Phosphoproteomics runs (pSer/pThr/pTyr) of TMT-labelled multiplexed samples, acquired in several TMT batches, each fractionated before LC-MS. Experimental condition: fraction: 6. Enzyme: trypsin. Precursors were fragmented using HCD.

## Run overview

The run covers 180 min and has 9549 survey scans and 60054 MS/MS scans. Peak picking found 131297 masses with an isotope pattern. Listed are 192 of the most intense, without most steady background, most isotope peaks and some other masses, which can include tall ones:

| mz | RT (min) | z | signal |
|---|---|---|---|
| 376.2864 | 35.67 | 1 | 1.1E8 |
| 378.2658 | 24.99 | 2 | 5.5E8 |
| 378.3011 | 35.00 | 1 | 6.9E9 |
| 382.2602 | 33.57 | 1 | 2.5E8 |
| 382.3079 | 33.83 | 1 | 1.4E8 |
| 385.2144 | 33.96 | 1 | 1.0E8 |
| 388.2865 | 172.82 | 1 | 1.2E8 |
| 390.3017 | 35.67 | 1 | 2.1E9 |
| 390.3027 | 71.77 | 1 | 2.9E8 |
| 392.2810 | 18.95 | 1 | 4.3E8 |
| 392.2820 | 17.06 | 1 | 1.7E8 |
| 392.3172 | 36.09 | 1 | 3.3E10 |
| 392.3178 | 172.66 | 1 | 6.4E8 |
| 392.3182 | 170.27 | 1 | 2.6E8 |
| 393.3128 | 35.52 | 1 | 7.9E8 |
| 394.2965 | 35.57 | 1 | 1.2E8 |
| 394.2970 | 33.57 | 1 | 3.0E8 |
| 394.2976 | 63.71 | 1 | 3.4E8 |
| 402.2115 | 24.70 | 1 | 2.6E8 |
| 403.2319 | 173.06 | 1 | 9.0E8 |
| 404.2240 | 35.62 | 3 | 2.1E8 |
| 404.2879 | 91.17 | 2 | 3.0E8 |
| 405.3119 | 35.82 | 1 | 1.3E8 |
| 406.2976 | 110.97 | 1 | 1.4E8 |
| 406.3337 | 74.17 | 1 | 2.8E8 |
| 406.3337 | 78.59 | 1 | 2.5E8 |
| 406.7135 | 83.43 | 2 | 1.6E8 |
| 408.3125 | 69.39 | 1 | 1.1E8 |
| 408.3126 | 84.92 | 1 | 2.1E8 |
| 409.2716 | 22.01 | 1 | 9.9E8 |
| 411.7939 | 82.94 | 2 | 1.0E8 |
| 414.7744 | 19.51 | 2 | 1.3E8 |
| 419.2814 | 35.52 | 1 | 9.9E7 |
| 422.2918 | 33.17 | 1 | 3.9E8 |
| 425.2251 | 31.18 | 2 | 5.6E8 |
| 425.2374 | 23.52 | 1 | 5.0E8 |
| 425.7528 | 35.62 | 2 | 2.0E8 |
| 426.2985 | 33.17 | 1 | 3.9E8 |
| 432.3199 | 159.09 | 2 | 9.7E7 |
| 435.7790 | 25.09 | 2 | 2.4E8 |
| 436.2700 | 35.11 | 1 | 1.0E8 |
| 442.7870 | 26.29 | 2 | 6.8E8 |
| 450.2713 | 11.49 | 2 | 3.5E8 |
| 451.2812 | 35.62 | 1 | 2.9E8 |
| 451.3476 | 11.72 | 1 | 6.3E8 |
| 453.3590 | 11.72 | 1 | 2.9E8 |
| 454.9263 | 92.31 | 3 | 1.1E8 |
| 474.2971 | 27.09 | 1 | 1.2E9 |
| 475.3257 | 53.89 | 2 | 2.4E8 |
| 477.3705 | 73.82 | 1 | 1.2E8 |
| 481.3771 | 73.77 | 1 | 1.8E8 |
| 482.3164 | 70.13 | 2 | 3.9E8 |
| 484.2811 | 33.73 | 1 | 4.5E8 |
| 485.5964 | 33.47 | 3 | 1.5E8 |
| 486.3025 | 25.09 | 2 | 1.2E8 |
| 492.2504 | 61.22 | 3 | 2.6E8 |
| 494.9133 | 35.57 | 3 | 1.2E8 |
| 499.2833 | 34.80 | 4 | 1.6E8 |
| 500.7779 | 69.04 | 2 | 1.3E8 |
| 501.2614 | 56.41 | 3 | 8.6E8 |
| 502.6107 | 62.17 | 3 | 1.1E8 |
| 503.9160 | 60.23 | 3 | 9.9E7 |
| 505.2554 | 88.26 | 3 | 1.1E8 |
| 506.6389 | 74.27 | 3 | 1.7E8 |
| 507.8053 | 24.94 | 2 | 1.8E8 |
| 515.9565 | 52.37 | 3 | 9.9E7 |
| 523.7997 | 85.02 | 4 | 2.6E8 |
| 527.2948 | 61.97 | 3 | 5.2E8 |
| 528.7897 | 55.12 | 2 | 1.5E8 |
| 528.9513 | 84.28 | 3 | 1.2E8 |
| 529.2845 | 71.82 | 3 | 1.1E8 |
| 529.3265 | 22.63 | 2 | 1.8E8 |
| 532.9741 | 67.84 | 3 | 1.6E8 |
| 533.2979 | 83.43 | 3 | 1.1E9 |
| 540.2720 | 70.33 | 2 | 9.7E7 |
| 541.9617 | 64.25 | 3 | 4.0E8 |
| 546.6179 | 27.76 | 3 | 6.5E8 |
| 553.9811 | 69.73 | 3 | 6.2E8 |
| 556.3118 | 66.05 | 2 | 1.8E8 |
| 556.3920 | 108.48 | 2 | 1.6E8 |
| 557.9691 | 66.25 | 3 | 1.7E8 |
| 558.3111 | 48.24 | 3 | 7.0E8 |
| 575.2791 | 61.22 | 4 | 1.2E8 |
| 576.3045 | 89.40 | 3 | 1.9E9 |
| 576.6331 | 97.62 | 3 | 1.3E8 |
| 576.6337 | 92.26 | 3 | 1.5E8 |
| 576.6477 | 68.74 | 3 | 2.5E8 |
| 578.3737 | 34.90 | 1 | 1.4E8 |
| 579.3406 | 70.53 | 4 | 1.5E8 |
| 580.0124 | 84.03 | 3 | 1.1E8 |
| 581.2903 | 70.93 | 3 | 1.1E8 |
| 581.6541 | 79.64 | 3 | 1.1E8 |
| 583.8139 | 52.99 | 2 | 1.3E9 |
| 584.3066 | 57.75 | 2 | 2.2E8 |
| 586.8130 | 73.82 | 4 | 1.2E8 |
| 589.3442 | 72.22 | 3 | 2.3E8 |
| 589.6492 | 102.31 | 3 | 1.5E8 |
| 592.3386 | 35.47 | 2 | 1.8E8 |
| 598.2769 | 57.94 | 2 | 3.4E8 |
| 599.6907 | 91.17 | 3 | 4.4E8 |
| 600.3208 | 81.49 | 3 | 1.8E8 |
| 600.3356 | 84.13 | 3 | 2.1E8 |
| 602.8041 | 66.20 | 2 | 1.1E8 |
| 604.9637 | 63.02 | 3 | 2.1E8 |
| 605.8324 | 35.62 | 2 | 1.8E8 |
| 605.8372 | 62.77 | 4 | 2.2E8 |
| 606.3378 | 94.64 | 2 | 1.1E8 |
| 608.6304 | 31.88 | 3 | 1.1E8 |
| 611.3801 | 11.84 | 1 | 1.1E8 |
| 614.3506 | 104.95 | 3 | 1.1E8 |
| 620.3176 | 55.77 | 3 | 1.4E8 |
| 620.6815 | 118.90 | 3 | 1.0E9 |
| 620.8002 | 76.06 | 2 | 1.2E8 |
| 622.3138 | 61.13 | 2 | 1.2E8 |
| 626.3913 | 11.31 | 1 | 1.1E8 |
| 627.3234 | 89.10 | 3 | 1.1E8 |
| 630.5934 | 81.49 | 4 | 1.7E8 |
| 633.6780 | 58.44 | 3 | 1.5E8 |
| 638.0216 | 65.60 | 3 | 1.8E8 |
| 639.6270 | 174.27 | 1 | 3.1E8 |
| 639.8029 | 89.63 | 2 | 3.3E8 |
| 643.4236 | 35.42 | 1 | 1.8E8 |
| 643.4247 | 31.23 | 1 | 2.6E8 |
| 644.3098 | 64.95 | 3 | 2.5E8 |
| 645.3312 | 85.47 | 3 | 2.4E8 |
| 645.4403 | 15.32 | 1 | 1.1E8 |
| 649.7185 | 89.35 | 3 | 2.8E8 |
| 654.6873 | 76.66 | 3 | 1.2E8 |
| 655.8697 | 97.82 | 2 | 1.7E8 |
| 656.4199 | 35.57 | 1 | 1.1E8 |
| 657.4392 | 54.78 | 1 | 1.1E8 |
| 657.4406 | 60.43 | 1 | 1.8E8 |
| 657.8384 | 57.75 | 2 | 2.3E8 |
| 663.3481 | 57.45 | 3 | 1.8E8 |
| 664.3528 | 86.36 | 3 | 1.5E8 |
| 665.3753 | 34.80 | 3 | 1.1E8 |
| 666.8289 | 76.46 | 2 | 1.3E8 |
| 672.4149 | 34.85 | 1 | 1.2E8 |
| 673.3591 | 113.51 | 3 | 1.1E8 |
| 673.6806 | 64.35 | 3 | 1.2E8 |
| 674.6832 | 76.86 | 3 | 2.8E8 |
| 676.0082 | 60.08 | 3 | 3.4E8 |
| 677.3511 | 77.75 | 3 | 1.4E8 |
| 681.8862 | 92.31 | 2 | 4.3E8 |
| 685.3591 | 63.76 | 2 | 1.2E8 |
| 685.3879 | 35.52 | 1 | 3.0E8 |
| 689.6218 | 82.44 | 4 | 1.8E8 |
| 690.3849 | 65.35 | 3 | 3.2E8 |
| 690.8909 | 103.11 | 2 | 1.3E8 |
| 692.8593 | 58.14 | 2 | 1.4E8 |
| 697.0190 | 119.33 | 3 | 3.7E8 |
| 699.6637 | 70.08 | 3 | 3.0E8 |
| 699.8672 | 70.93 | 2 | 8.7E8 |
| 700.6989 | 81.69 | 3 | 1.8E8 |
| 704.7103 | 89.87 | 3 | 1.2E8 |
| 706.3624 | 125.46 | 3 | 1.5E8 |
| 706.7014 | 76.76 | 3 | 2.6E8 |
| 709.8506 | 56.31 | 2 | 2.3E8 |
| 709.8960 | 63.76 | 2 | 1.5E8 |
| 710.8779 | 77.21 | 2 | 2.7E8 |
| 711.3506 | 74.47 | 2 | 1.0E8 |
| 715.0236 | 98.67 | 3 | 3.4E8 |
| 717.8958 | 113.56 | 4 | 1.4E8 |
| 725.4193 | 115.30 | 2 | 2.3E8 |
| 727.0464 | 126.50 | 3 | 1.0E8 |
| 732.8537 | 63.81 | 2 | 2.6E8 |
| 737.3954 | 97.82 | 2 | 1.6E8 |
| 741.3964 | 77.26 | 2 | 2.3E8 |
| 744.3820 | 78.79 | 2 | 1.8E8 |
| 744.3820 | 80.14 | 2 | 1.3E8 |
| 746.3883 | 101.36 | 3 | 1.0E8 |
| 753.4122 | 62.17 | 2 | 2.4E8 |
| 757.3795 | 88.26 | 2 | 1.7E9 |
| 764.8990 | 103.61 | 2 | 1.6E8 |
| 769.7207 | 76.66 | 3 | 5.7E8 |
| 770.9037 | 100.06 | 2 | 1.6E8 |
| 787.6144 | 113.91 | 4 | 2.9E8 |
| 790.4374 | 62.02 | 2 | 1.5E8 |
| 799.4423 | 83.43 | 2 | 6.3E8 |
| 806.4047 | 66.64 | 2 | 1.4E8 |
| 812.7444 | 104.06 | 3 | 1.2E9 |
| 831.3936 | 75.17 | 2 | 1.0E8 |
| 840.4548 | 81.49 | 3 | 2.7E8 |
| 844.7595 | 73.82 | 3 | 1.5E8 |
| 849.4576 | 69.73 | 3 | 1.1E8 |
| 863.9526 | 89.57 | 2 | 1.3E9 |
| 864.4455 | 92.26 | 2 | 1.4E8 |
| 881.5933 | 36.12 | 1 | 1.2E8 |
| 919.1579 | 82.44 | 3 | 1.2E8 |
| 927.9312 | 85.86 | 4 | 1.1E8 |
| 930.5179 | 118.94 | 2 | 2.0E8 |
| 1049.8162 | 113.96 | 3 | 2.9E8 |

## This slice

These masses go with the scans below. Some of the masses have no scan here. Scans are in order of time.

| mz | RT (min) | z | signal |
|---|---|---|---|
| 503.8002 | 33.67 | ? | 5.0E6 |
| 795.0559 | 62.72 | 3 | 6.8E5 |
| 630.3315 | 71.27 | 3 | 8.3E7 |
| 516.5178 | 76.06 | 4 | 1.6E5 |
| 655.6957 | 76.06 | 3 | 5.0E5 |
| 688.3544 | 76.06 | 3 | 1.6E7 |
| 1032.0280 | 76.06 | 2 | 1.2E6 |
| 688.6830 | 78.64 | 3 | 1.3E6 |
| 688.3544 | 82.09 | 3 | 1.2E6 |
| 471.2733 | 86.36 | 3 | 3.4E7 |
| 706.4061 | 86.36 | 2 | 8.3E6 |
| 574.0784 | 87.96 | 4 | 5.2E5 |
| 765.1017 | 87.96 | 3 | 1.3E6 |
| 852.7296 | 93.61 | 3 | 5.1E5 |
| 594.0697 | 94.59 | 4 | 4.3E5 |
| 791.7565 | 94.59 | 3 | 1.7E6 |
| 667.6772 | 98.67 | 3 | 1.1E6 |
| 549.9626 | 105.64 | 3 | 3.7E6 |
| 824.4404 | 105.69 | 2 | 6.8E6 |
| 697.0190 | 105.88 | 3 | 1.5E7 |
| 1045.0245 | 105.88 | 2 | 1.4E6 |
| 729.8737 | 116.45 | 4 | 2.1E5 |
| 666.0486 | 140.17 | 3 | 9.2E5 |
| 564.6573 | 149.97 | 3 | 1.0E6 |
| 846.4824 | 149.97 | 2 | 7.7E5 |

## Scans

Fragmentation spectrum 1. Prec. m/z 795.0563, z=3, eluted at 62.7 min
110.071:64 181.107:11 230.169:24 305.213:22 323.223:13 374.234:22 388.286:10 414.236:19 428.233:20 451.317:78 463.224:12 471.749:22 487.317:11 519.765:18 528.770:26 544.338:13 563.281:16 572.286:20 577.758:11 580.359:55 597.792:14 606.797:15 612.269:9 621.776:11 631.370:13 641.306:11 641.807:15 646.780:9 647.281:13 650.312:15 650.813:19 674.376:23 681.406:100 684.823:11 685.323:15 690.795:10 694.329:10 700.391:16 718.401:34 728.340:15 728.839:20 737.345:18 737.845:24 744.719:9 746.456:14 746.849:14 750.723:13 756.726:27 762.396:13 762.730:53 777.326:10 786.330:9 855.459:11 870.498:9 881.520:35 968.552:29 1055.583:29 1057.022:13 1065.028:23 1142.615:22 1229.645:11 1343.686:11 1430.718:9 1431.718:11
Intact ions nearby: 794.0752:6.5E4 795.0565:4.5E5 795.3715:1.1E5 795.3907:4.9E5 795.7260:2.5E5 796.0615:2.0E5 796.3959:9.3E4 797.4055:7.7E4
Explained peaks:
- 451.32: y1
- 580.36: y2
- 681.41: y3
- 881.52: y5
- 968.55: y6
- 1055.58: y7
- 1142.62: y8
- 1229.65: y9
- 1343.69: y10
- 1430.72: y11
- 577.76: b8(2+)
- 487.32: b2-H3PO4
- 544.34: b3-H3PO4
- 631.37: b4-H3PO4
- 718.40: b5-H3PO4
- 855.46: b6-H3PO4
- 428.23: b6-H3PO4(2+)
- 471.75: b7-H3PO4(2+)
- 528.77: b8-H3PO4(2+)
- 572.29: b9-H3PO4(2+)
- 612.27: b9-H2O(2+)
- 786.33: b13-H2O(2+)
- 762.40: precursor-H3PO4(3+)
- 110.07: immonium H
- 305.21: tag ion
- 1431.72: y11 13C
Candidate peptides:
  (tmtpro)-S(ph)LGSSHSNSSSSSLTEK(tmtpro) | almost certain

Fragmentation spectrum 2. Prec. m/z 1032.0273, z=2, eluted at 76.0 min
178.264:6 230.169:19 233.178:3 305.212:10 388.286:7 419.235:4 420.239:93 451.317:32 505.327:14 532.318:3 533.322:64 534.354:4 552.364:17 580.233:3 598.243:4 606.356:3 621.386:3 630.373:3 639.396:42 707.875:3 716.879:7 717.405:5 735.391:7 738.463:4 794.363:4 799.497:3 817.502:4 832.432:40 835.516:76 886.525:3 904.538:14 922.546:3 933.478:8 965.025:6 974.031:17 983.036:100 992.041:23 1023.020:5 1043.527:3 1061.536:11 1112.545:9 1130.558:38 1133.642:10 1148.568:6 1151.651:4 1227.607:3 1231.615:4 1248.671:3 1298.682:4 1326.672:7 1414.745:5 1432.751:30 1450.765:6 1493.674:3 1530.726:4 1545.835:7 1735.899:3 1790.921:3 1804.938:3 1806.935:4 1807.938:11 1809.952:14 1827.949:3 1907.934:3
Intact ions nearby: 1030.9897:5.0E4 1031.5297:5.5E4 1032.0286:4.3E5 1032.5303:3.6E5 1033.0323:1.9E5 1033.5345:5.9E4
Explained peaks:
- 451.32: y1
- 552.36: y2
- 639.40: y3
- 738.46: y4
- 835.52: y5
- 1231.62: y8
- 1530.73: y11
- 420.24: b1
- 533.32: b2
- 630.37: b3
- 717.41: b4
- 832.43: b5
- 933.48: b6
- 1061.54: b7
- 534.35: y2-H2O
- 621.39: y3-H2O
- 817.50: y5-H2O
- 904.54: y6-H3PO4
- 1133.64: y8-H3PO4
- 1248.67: y9-H3PO4
- 1432.75: y11-H3PO4
- 716.88: y11-H3PO4(2+)
- 1545.84: y12-H3PO4
- 1043.53: b7-H2O
- 1227.61: b9-H3PO4
- 1326.67: b10-H3PO4
- 1493.67: b11-H2O
- 505.33: a2
- 983.04: precursor-H3PO4(2+)
- 1023.02: precursor-H2O(2+)
- 305.21: tag ion
Candidate peptides:
  (tmtpro)-DIPSDTQS(ph)PVSTK(tmtpro) | highly likely

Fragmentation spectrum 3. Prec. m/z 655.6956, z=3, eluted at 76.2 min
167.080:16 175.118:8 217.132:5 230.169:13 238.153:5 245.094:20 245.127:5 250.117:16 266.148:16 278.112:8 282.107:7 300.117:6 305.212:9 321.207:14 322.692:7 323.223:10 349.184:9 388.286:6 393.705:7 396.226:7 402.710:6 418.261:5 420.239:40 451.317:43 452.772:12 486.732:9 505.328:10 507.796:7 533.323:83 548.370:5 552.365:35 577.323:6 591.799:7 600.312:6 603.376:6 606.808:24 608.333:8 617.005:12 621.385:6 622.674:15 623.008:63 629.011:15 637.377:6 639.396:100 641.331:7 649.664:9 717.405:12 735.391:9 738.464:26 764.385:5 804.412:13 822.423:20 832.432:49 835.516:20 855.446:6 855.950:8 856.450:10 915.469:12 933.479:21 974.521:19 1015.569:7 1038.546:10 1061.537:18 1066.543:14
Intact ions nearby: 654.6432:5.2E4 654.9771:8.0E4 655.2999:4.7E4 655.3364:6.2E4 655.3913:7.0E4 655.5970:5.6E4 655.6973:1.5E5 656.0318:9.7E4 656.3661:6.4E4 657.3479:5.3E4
Compared with scan 2, the neutral mass is about 97.98 Da lighter. Recurring here: that scan's b5, b6, b7, y1, y2, y3, y4 and y5.
Explained peaks:
- 451.32: y1
- 552.37: y2
- 639.40: y3
- 738.46: y4
- 835.52: y5
- 418.26: y5(2+)
- 452.77: y6(2+)
- 420.24: b1
- 533.32: b2
- 717.41: b4
- 832.43: b5
- 933.48: b6
- 1061.54: b7
- 621.39: y3-H2O
- 1015.57: y7-NH3
- 507.80: y7-H2O(2+)
- 915.47: b6-H2O
- 505.33: a2
- 167.08: int. S(-h2o)P
- 266.15: int. S(-h2o)PV
- 282.11: int. PSD-H2O
- 300.12: int. PSD
- 305.21: tag ion
Candidate peptides:
  (tmtpro)-DIPSDTQS(-h2o)PVSTK(tmtpro) | highly likely

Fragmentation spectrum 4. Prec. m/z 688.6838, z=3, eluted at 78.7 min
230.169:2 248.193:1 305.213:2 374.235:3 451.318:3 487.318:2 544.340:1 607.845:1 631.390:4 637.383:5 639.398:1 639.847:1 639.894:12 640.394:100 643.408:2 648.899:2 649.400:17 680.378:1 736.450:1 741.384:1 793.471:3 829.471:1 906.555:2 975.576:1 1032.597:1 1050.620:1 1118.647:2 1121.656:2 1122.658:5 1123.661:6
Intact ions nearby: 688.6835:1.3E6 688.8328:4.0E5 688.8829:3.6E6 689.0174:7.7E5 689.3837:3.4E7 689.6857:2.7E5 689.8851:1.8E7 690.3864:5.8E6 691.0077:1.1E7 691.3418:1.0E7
Explained peaks: nothing assigned
Candidate peptides: unassigned

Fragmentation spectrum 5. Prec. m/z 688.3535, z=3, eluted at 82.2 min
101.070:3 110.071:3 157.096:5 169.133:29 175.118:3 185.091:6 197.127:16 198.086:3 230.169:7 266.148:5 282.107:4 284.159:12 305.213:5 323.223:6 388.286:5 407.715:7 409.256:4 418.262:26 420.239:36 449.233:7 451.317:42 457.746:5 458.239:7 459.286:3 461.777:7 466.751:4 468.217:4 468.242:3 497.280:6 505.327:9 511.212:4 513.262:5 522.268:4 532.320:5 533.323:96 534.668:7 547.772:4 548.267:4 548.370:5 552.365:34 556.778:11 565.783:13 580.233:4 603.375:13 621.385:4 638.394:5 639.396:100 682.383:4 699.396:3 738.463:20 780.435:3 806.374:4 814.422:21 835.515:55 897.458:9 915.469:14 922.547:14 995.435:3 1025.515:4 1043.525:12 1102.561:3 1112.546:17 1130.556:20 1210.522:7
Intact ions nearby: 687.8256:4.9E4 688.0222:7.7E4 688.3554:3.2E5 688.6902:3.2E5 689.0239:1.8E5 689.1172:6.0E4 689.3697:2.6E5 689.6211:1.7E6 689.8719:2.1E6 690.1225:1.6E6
The same neutral mass as scan 2, at another charge, but 6 min later. A modification may sit on another residue here, which would move the fragments between the two sites. Shared peaks include that scan's b1, b2, y1, y2, y3, y4 and y5.
Explained peaks:
- 451.32: y1
- 552.37: y2
- 639.40: y3
- 738.46: y4
- 835.52: y5
- 418.26: y5(2+)
- 922.55: y6
- 461.78: y6(2+)
- 420.24: b1
- 533.32: b2
- 621.39: y3-H2O
- 409.26: y5-H2O(2+)
- 699.40: b4-H3PO4
- 814.42: b5-H3PO4
- 915.47: b6-H3PO4
- 995.44: b6-H2O
- 1043.53: b7-H3PO4
- 1130.56: b8-H3PO4
- 1210.52: b8-H2O
- 505.33: a2
- 157.10: int. SP-CO
- 169.13: int. PV-CO
- 185.09: int. SP
- 197.13: int. PV
- 266.15: int. SPV-H2O
- 284.16: int. SPV
- 101.07: immonium Q
- 305.21: tag ion
Candidate peptides:
  (tmtpro)-DIPS(ph)DTQSPVSTK(tmtpro) | almost certain

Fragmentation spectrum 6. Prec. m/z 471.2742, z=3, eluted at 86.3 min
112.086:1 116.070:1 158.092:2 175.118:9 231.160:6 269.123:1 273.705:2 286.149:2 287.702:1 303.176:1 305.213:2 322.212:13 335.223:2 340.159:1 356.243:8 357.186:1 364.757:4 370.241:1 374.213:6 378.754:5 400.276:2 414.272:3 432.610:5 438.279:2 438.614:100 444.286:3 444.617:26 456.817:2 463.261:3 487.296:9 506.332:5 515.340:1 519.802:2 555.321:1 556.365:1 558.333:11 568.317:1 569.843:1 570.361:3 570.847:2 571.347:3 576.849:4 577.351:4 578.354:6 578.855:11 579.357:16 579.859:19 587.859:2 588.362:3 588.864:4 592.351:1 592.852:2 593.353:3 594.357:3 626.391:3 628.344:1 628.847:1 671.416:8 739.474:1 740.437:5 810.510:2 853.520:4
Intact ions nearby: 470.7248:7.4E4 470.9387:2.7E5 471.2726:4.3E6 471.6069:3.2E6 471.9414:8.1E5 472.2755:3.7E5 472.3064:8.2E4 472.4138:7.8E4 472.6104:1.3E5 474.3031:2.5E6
Explained peaks:
- 175.12: y1
- 303.18: y2
- 374.21: y3
- 487.30: y4
- 558.33: y5
- 671.42: y6
- 231.16: b1(2+)
- 287.70: b2(2+)
- 463.26: b5(2+)
- 519.80: b6(2+)
- 555.32: b7(2+)
- 158.09: y1-NH3
- 286.15: y2-NH3
- 357.19: y3-NH3
- 740.44: y7-H3PO4
- 853.52: y8-H3PO4
- 322.21: b3-H3PO4(2+)
- 378.75: b4-H3PO4(2+)
- 414.27: b5-H3PO4(2+)
- 506.33: b7-H3PO4(2+)
- 570.36: b8-H3PO4(2+)
- 438.61: precursor-H3PO4(3+)
- 112.09: immonium R-NH3
- 305.21: tag ion
Candidate peptides:
  (tmtpro)-RLS(ph)LALAQR | almost certain

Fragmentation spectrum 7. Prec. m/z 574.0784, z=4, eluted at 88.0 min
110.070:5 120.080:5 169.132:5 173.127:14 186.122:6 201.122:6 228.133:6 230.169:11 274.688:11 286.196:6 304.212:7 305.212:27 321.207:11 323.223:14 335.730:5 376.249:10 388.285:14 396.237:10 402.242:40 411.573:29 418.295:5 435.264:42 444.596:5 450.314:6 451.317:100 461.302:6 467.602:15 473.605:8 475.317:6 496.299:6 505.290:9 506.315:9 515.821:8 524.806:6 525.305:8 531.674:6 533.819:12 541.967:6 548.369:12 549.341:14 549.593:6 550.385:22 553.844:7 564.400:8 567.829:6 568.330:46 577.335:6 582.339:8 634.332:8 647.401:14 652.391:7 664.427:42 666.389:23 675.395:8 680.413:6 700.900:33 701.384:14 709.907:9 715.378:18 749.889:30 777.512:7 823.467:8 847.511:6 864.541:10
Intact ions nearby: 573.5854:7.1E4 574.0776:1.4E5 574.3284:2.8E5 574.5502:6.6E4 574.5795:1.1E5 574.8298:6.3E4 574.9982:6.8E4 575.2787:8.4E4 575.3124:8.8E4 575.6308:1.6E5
Explained peaks:
- 451.32: y1
- 550.39: y2
- 664.43: y3
- 777.51: y4
- 864.54: y5
- 376.25: b1
- 505.29: b2
- 634.33: b3
- 533.82: b4(2+)
- 715.38: b7(2+)
- 647.40: y3-NH3
- 847.51: y5-NH3
- 525.31: b4-NH3(2+)
- 568.33: b5-H3PO4(2+)
- 666.39: b7-H3PO4(2+)
- 709.91: b8-H3PO4(2+)
- 749.89: b8-H2O(2+)
- 823.47: b10-H3PO4(2+)
- 173.13: int. SI-CO
- 201.12: int. SI
- 228.13: int. IN
- 305.21: tag ion
Candidate peptides:
  (tmtpro)-AEEK(tmtpro)S(ph)PVSINVK(tmtpro) | almost certain

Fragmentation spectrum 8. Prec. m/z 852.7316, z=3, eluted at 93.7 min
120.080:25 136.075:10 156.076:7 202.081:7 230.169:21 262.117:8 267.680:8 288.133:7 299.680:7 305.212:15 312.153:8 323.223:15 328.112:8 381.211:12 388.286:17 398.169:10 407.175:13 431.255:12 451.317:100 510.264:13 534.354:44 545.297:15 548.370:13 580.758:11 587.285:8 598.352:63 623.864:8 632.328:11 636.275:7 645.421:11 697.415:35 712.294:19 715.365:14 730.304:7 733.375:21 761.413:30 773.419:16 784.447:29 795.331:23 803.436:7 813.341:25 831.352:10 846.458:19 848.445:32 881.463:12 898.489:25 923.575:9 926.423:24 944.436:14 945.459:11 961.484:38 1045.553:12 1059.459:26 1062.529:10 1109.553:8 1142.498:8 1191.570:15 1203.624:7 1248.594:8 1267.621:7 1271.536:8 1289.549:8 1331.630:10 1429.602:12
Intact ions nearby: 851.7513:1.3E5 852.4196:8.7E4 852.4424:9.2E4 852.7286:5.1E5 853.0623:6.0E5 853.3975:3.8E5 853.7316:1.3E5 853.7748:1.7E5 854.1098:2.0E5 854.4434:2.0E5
Explained peaks:
- 451.32: y1
- 598.35: y2
- 299.68: y2(2+)
- 761.41: y3
- 381.21: y3(2+)
- 848.45: y4
- 1109.55: y6
- 1267.62: y8
- 730.30: b4
- 831.35: b5
- 944.44: b6
- 1059.46: b7
- 1289.55: b9
- 534.35: y2-CH4SO
- 267.68: y2-CH4SO(2+)
- 697.42: y3-CH4SO
- 784.45: y4-CH4SO
- 898.49: y5-CH4SO
- 945.46: y5-NH3
- 1045.55: y6-CH4SO
- 1203.62: y8-CH4SO
- 431.26: b2-H3PO4
- 545.30: b3-H3PO4
- 632.33: b4-H3PO4
- 712.29: b4-H2O
- 733.38: b5-H3PO4
- 813.34: b5-H2O
- 846.46: b6-H3PO4
- 926.42: b6-H2O
- 961.48: b7-H3PO4
- 1062.53: b8-H3PO4
- 1142.50: b8-H2O
- 1191.57: b9-H3PO4
- 1271.54: b9-H2O
- 1248.59: b10-H3PO4
- 1429.60: b11-H2O
- 202.08: int. NS
- 262.12: int. FN
- 120.08: immonium F
- 136.08: immonium Y
- 305.21: tag ion
Candidate peptides:
  (tmtpro)-GS(ph)NSTLDTEGTFNSYM(ox)K(tmtpro) | almost certain

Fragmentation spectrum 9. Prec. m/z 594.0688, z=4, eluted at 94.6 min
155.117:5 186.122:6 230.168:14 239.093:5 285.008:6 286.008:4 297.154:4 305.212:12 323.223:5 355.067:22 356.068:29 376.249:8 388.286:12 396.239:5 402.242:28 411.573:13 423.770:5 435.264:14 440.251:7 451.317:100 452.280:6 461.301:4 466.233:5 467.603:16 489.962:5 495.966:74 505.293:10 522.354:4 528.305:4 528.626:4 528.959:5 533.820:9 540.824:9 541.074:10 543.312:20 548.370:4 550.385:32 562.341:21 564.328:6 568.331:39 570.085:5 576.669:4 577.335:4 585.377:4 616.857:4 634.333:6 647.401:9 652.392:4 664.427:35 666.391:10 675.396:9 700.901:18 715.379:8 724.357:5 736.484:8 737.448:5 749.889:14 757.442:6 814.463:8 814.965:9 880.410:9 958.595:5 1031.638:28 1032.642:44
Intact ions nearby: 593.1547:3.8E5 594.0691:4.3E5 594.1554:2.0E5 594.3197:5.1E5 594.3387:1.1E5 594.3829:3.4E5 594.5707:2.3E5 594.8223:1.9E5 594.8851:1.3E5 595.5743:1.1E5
Against scan 7, this peptide measures about 79.96 Da heavier. The peaks in common include scan 7's b1, b2, b3, b4(2+), b7(2+), y1, y2 and y3.
Explained peaks:
- 451.32: y1
- 550.39: y2
- 664.43: y3
- 376.25: b1
- 505.29: b2
- 634.33: b3
- 533.82: b4(2+)
- 715.38: b7(2+)
- 647.40: y3-NH3
- 423.77: y5-H3PO4(2+)
- 568.33: b5-H3PO4(2+)
- 616.86: b6-H3PO4(2+)
- 666.39: b7-H3PO4(2+)
- 749.89: b8-H3PO4(2+)
- 305.21: tag ion
Candidate peptides:
  (tmtpro)-AEEK(tmtpro)S(ph)PVS(ph)INVK(tmtpro) | almost certain

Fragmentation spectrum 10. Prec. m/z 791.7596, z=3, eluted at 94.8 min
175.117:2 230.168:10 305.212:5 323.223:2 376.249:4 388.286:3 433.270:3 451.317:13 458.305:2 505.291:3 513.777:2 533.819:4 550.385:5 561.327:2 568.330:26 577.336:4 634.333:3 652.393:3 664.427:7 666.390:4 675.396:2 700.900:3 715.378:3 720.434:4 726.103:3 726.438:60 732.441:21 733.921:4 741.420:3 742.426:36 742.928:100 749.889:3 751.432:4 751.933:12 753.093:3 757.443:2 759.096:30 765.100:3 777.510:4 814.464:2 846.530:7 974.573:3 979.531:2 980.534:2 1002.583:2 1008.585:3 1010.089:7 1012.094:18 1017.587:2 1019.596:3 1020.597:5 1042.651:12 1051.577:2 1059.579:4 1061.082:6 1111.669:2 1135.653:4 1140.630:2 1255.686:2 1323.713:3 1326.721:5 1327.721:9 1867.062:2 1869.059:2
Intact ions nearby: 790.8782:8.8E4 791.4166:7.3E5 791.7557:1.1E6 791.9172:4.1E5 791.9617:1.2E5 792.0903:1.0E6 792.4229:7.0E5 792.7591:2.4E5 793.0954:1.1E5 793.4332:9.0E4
The same neutral mass as scan 9, at another charge and at about the same time. Recurring here: that scan's b1, b2, b3, b4(2+), b7(2+), y1, y2 and y3.
Explained peaks:
- 451.32: y1
- 550.39: y2
- 664.43: y3
- 777.51: y4
- 1140.63: y7
- 376.25: b1
- 505.29: b2
- 634.33: b3
- 533.82: b4(2+)
- 715.38: b7(2+)
- 846.53: y5-H3PO4
- 513.78: y6-NH3(2+)
- 1042.65: y7-H3PO4
- 1135.65: b5-H3PO4
- 568.33: b5-H3PO4(2+)
- 666.39: b7-H3PO4(2+)
- 749.89: b8-H3PO4(2+)
- 759.10: precursor-H3PO4(3+)
- 305.21: tag ion
Candidate peptides:
  (tmtpro)-AEEK(tmtpro)S(ph)PVS(ph)INVK(tmtpro) | almost certain

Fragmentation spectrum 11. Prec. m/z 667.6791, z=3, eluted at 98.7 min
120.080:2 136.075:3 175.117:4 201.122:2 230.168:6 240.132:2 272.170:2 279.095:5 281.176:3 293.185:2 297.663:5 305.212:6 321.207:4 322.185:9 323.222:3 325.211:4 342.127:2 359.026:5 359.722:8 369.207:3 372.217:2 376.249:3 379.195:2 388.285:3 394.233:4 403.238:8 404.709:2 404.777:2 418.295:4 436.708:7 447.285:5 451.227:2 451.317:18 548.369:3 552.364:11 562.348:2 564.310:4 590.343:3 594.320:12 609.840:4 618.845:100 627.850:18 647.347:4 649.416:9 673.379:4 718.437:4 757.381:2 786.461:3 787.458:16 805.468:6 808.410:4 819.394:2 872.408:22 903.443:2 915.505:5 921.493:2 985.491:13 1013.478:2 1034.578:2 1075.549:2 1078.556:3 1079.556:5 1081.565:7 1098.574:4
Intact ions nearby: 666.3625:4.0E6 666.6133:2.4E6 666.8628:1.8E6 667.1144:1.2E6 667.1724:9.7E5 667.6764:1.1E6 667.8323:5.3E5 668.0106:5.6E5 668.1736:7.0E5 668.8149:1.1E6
Explained peaks:
- 451.32: y1
- 552.36: y2
- 649.42: y3
- 325.21: y3(2+)
- 903.44: y5
- 376.25: b1
- 447.29: b2
- 594.32: b3
- 757.38: b4
- 872.41: b5
- 985.49: b6
- 1098.57: b7
- 718.44: y4-H3PO4
- 359.72: y4-H3PO4(2+)
- 805.47: y5-H3PO4
- 403.24: y5-H3PO4(2+)
- 808.41: b5-CH4SO
- 921.49: b6-CH4SO
- 1034.58: b7-CH4SO
- 136.08: immonium Y
- 305.21: tag ion
Candidate peptides:
  (tmtpro)-AAM(ox)YDIISS(ph)PTK(tmtpro) | almost certain

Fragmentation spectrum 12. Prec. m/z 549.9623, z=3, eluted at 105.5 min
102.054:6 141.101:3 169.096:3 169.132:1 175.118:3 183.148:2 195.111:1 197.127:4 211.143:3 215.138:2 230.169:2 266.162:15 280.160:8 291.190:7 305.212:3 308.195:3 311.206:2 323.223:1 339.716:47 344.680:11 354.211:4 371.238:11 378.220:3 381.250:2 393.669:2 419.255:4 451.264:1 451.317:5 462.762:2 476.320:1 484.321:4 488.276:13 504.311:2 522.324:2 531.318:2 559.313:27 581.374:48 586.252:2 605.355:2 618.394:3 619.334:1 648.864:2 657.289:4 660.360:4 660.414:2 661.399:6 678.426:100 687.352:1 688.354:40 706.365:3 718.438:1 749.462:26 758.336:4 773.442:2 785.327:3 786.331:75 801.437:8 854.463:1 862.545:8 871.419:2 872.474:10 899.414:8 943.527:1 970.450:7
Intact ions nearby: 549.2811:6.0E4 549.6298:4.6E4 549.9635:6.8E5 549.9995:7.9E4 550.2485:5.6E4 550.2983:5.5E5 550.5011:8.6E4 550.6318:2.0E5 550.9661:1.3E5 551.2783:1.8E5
Explained peaks:
- 175.12: y1
- 371.24: y3
- 484.32: y4
- 581.37: y5
- 291.19: y5(2+)
- 678.43: y6
- 339.72: y6(2+)
- 749.46: y7
- 862.55: y8
- 419.26: b1
- 586.25: b2
- 657.29: b3
- 786.33: b4
- 899.41: b5
- 970.45: b6
- 354.21: y3-NH3
- 661.40: y6-NH3
- 488.28: b2-H3PO4
- 559.31: b3-H3PO4
- 688.35: b4-H3PO4
- 801.44: b5-H3PO4
- 872.47: b6-H3PO4
- 758.34: a4
- 871.42: a5
- 141.10: int. AP-CO
- 169.10: int. AP
- 169.13: int. PV-CO
- 183.15: int. PL-CO
- 195.11: int. PP
- 197.13: int. PV
- 211.14: int. PL
- 308.20: int. PPL
- 102.05: immonium E
- 305.21: tag ion
Candidate peptides:
  (tmtpro)-NS(ph)AEIAPPLPVR | almost certain

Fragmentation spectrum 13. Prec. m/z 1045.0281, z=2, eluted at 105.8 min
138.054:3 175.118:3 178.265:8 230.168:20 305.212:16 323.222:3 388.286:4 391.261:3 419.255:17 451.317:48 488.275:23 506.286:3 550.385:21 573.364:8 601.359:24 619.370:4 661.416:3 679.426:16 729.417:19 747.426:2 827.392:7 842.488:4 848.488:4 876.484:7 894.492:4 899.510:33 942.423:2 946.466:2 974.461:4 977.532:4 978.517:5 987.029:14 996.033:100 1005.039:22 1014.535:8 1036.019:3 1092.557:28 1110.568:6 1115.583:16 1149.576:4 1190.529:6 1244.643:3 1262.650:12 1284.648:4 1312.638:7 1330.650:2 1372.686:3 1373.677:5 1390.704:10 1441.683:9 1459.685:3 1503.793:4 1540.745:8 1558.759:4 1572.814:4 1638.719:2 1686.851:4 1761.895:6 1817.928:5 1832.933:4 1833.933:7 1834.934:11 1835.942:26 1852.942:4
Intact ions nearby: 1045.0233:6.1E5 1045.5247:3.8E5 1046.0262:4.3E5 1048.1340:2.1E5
Explained peaks:
- 451.32: y1
- 550.39: y2
- 679.43: y3
- 842.49: y4
- 899.51: y5
- 1014.54: y6
- 1115.58: y7
- 1262.65: y8
- 1390.70: y9
- 1503.79: y10
- 419.26: b1
- 827.39: b4
- 974.46: b5
- 1190.53: b7
- 1638.72: b11
- 661.42: y3-H2O
- 1244.64: y8-H2O
- 1372.69: y9-H2O
- 1373.68: y9-NH3
- 1572.81: y11-H3PO4
- 488.28: b2-H3PO4
- 601.36: b3-H3PO4
- 729.42: b4-H3PO4
- 876.48: b5-H3PO4
- 977.53: b6-H3PO4
- 1092.56: b7-H3PO4
- 1149.58: b8-H3PO4
- 1312.64: b9-H3PO4
- 1441.68: b10-H3PO4
- 1540.75: b11-H3PO4
- 391.26: a1
- 946.47: a5
- 996.03: precursor-H3PO4(2+)
- 1036.02: precursor-H2O(2+)
- 305.21: tag ion
Candidate peptides:
  (tmtpro)-NS(ph)IQFTDGYEVK(tmtpro) | almost certain

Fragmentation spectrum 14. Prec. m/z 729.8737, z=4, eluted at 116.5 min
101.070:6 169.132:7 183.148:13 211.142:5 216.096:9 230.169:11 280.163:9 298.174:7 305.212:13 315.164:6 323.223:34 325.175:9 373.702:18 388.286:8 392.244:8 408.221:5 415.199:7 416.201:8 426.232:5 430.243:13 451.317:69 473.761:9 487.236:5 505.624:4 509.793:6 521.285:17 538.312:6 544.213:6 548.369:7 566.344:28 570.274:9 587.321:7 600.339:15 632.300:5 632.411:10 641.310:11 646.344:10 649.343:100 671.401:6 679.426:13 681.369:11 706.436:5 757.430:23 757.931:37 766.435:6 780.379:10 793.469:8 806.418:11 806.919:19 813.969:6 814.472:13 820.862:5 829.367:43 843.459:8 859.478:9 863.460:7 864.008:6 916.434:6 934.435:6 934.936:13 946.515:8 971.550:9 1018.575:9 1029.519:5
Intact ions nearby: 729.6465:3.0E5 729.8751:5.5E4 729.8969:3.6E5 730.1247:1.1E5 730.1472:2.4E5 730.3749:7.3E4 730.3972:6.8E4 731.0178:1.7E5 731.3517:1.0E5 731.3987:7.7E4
Explained peaks:
- 451.32: y1
- 566.34: y2
- 679.43: y3
- 521.29: b2
- 829.37: b12(2+)
- 934.44: b14(2+)
- 946.52: b6-H3PO4
- 473.76: b6-H3PO4(2+)
- 780.38: b12-H3PO4(2+)
- 820.86: b12-NH3(2+)
- 101.07: immonium Q
- 305.21: tag ion
- 934.94: b14(2+) 13C
Candidate peptides:
  (tmtpro)-TDSVRT(ph)PESEGNPLLEQLDK(tmtpro) | about even
  (tmtpro)-TDS(ph)VRTPESEGNPLLEQLDK(tmtpro) | less likely
  (tmtpro)-TDSVRTPES(ph)EGNPLLEQLDK(tmtpro) | less likely
Too few site-determining ions to place the modification firmly.

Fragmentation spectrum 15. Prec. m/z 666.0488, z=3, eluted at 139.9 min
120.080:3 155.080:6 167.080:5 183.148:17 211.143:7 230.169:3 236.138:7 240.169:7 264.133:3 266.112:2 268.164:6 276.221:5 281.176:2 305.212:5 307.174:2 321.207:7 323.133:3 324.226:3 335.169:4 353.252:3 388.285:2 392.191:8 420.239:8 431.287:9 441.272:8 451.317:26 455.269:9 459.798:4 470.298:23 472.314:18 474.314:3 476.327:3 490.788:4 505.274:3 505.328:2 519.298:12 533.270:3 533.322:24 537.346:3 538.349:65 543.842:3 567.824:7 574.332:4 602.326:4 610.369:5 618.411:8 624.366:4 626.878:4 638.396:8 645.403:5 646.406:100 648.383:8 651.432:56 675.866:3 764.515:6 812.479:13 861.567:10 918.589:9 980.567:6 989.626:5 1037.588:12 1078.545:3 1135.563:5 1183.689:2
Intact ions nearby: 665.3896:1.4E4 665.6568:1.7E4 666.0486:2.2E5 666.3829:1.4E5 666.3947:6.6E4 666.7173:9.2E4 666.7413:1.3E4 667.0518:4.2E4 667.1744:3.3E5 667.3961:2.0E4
Explained peaks:
- 451.32: y1
- 538.35: y2
- 651.43: y3
- 764.52: y4
- 861.57: y5
- 431.29: y5(2+)
- 918.59: y6
- 459.80: y6(2+)
- 989.63: y7
- 543.84: y8(2+)
- 675.87: y10(2+)
- 420.24: b1
- 533.32: b2
- 646.41: b3
- 1078.55: b7
- 1135.56: b8
- 626.88: y10-H3PO4(2+)
- 812.48: b5-H3PO4
- 980.57: b7-H3PO4
- 1037.59: b8-H3PO4
- 505.33: a2
- 618.41: a3
- 155.08: int. GP
- 183.15: int. LP-CO
- 211.14: int. LP
- 268.16: int. GPI
- 324.23: int. LLP
- 305.21: tag ion
Candidate peptides:
  (tmtpro)-DLLPS(ph)PAGPILSK(tmtpro) | almost certain

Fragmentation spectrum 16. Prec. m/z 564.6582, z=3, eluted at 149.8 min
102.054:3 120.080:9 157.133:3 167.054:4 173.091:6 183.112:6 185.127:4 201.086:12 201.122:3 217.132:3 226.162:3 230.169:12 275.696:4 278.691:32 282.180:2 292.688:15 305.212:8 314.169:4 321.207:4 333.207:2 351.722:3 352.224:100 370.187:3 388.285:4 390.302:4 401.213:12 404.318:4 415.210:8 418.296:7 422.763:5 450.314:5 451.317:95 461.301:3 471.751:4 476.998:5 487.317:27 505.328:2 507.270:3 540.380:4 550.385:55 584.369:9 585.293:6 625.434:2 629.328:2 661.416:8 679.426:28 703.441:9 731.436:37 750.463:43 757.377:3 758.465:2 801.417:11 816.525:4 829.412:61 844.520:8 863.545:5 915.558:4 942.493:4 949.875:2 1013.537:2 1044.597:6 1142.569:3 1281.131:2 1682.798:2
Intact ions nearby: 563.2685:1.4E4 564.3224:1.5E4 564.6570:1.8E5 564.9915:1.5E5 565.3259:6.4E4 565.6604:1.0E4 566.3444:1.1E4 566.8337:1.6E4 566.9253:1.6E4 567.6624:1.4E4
Explained peaks:
- 451.32: y1
- 226.16: y1(2+)
- 550.39: y2
- 275.70: y2(2+)
- 679.43: y3
- 750.46: y4
- 863.55: y5
- 418.30: b1
- 585.29: b2
- 829.41: b4
- 942.49: b5
- 1013.54: b6
- 1142.57: b7
- 661.42: y3-H2O
- 629.33: y8-NH3(2+)
- 487.32: b2-H3PO4
- 584.37: b3-H3PO4
- 731.44: b4-H3PO4
- 844.52: b5-H3PO4
- 915.56: b6-H3PO4
- 1044.60: b7-H3PO4
- 390.30: a1
- 801.42: a4
- 157.13: int. LA-CO
- 173.09: int. AE-CO
- 185.13: int. LA
- 201.09: int. AE
- 314.17: int. LAE
- 102.05: immonium E
- 120.08: immonium F
- 305.21: tag ion
Candidate peptides:
  (tmtpro)-LS(ph)PFLAEVK(tmtpro) | almost certain

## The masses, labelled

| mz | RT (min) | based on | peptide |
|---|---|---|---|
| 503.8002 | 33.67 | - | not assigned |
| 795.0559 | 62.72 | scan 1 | (tmtpro)-S(ph)LGSSHSNSSSSSLTEK(tmtpro) |
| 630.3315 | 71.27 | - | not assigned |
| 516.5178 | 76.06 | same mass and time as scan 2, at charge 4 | (tmtpro)-DIPSDTQS(ph)PVSTK(tmtpro) |
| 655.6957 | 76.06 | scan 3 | (tmtpro)-DIPSDTQS(-h2o)PVSTK(tmtpro) |
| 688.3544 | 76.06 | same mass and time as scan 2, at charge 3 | (tmtpro)-DIPSDTQS(ph)PVSTK(tmtpro) |
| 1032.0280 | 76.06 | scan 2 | (tmtpro)-DIPSDTQS(ph)PVSTK(tmtpro) |
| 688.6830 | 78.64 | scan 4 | not assigned |
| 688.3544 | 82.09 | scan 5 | (tmtpro)-DIPS(ph)DTQSPVSTK(tmtpro) |
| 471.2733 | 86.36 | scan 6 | (tmtpro)-RLS(ph)LALAQR |
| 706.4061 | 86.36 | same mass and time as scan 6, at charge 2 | (tmtpro)-RLS(ph)LALAQR |
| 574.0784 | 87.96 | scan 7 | (tmtpro)-AEEK(tmtpro)S(ph)PVSINVK(tmtpro) |
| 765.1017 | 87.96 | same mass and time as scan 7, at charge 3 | (tmtpro)-AEEK(tmtpro)S(ph)PVSINVK(tmtpro) |
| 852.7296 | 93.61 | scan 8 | (tmtpro)-GS(ph)NSTLDTEGTFNSYM(ox)K(tmtpro) |
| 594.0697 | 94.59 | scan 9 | (tmtpro)-AEEK(tmtpro)S(ph)PVS(ph)INVK(tmtpro) |
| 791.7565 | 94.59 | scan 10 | (tmtpro)-AEEK(tmtpro)S(ph)PVS(ph)INVK(tmtpro) |
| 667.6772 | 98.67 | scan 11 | (tmtpro)-AAM(ox)YDIISS(ph)PTK(tmtpro) |
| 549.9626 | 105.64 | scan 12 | (tmtpro)-NS(ph)AEIAPPLPVR |
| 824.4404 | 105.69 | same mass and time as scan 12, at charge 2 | (tmtpro)-NS(ph)AEIAPPLPVR |
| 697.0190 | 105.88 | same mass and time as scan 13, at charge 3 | (tmtpro)-NS(ph)IQFTDGYEVK(tmtpro) |
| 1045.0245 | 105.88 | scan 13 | (tmtpro)-NS(ph)IQFTDGYEVK(tmtpro) |
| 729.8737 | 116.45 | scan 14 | (tmtpro)-TDSVRT(ph)PESEGNPLLEQLDK(tmtpro) (site uncertain) |
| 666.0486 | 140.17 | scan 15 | (tmtpro)-DLLPS(ph)PAGPILSK(tmtpro) |
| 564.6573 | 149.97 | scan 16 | (tmtpro)-LS(ph)PFLAEVK(tmtpro) |
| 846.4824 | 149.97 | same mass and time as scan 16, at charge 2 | (tmtpro)-LS(ph)PFLAEVK(tmtpro) |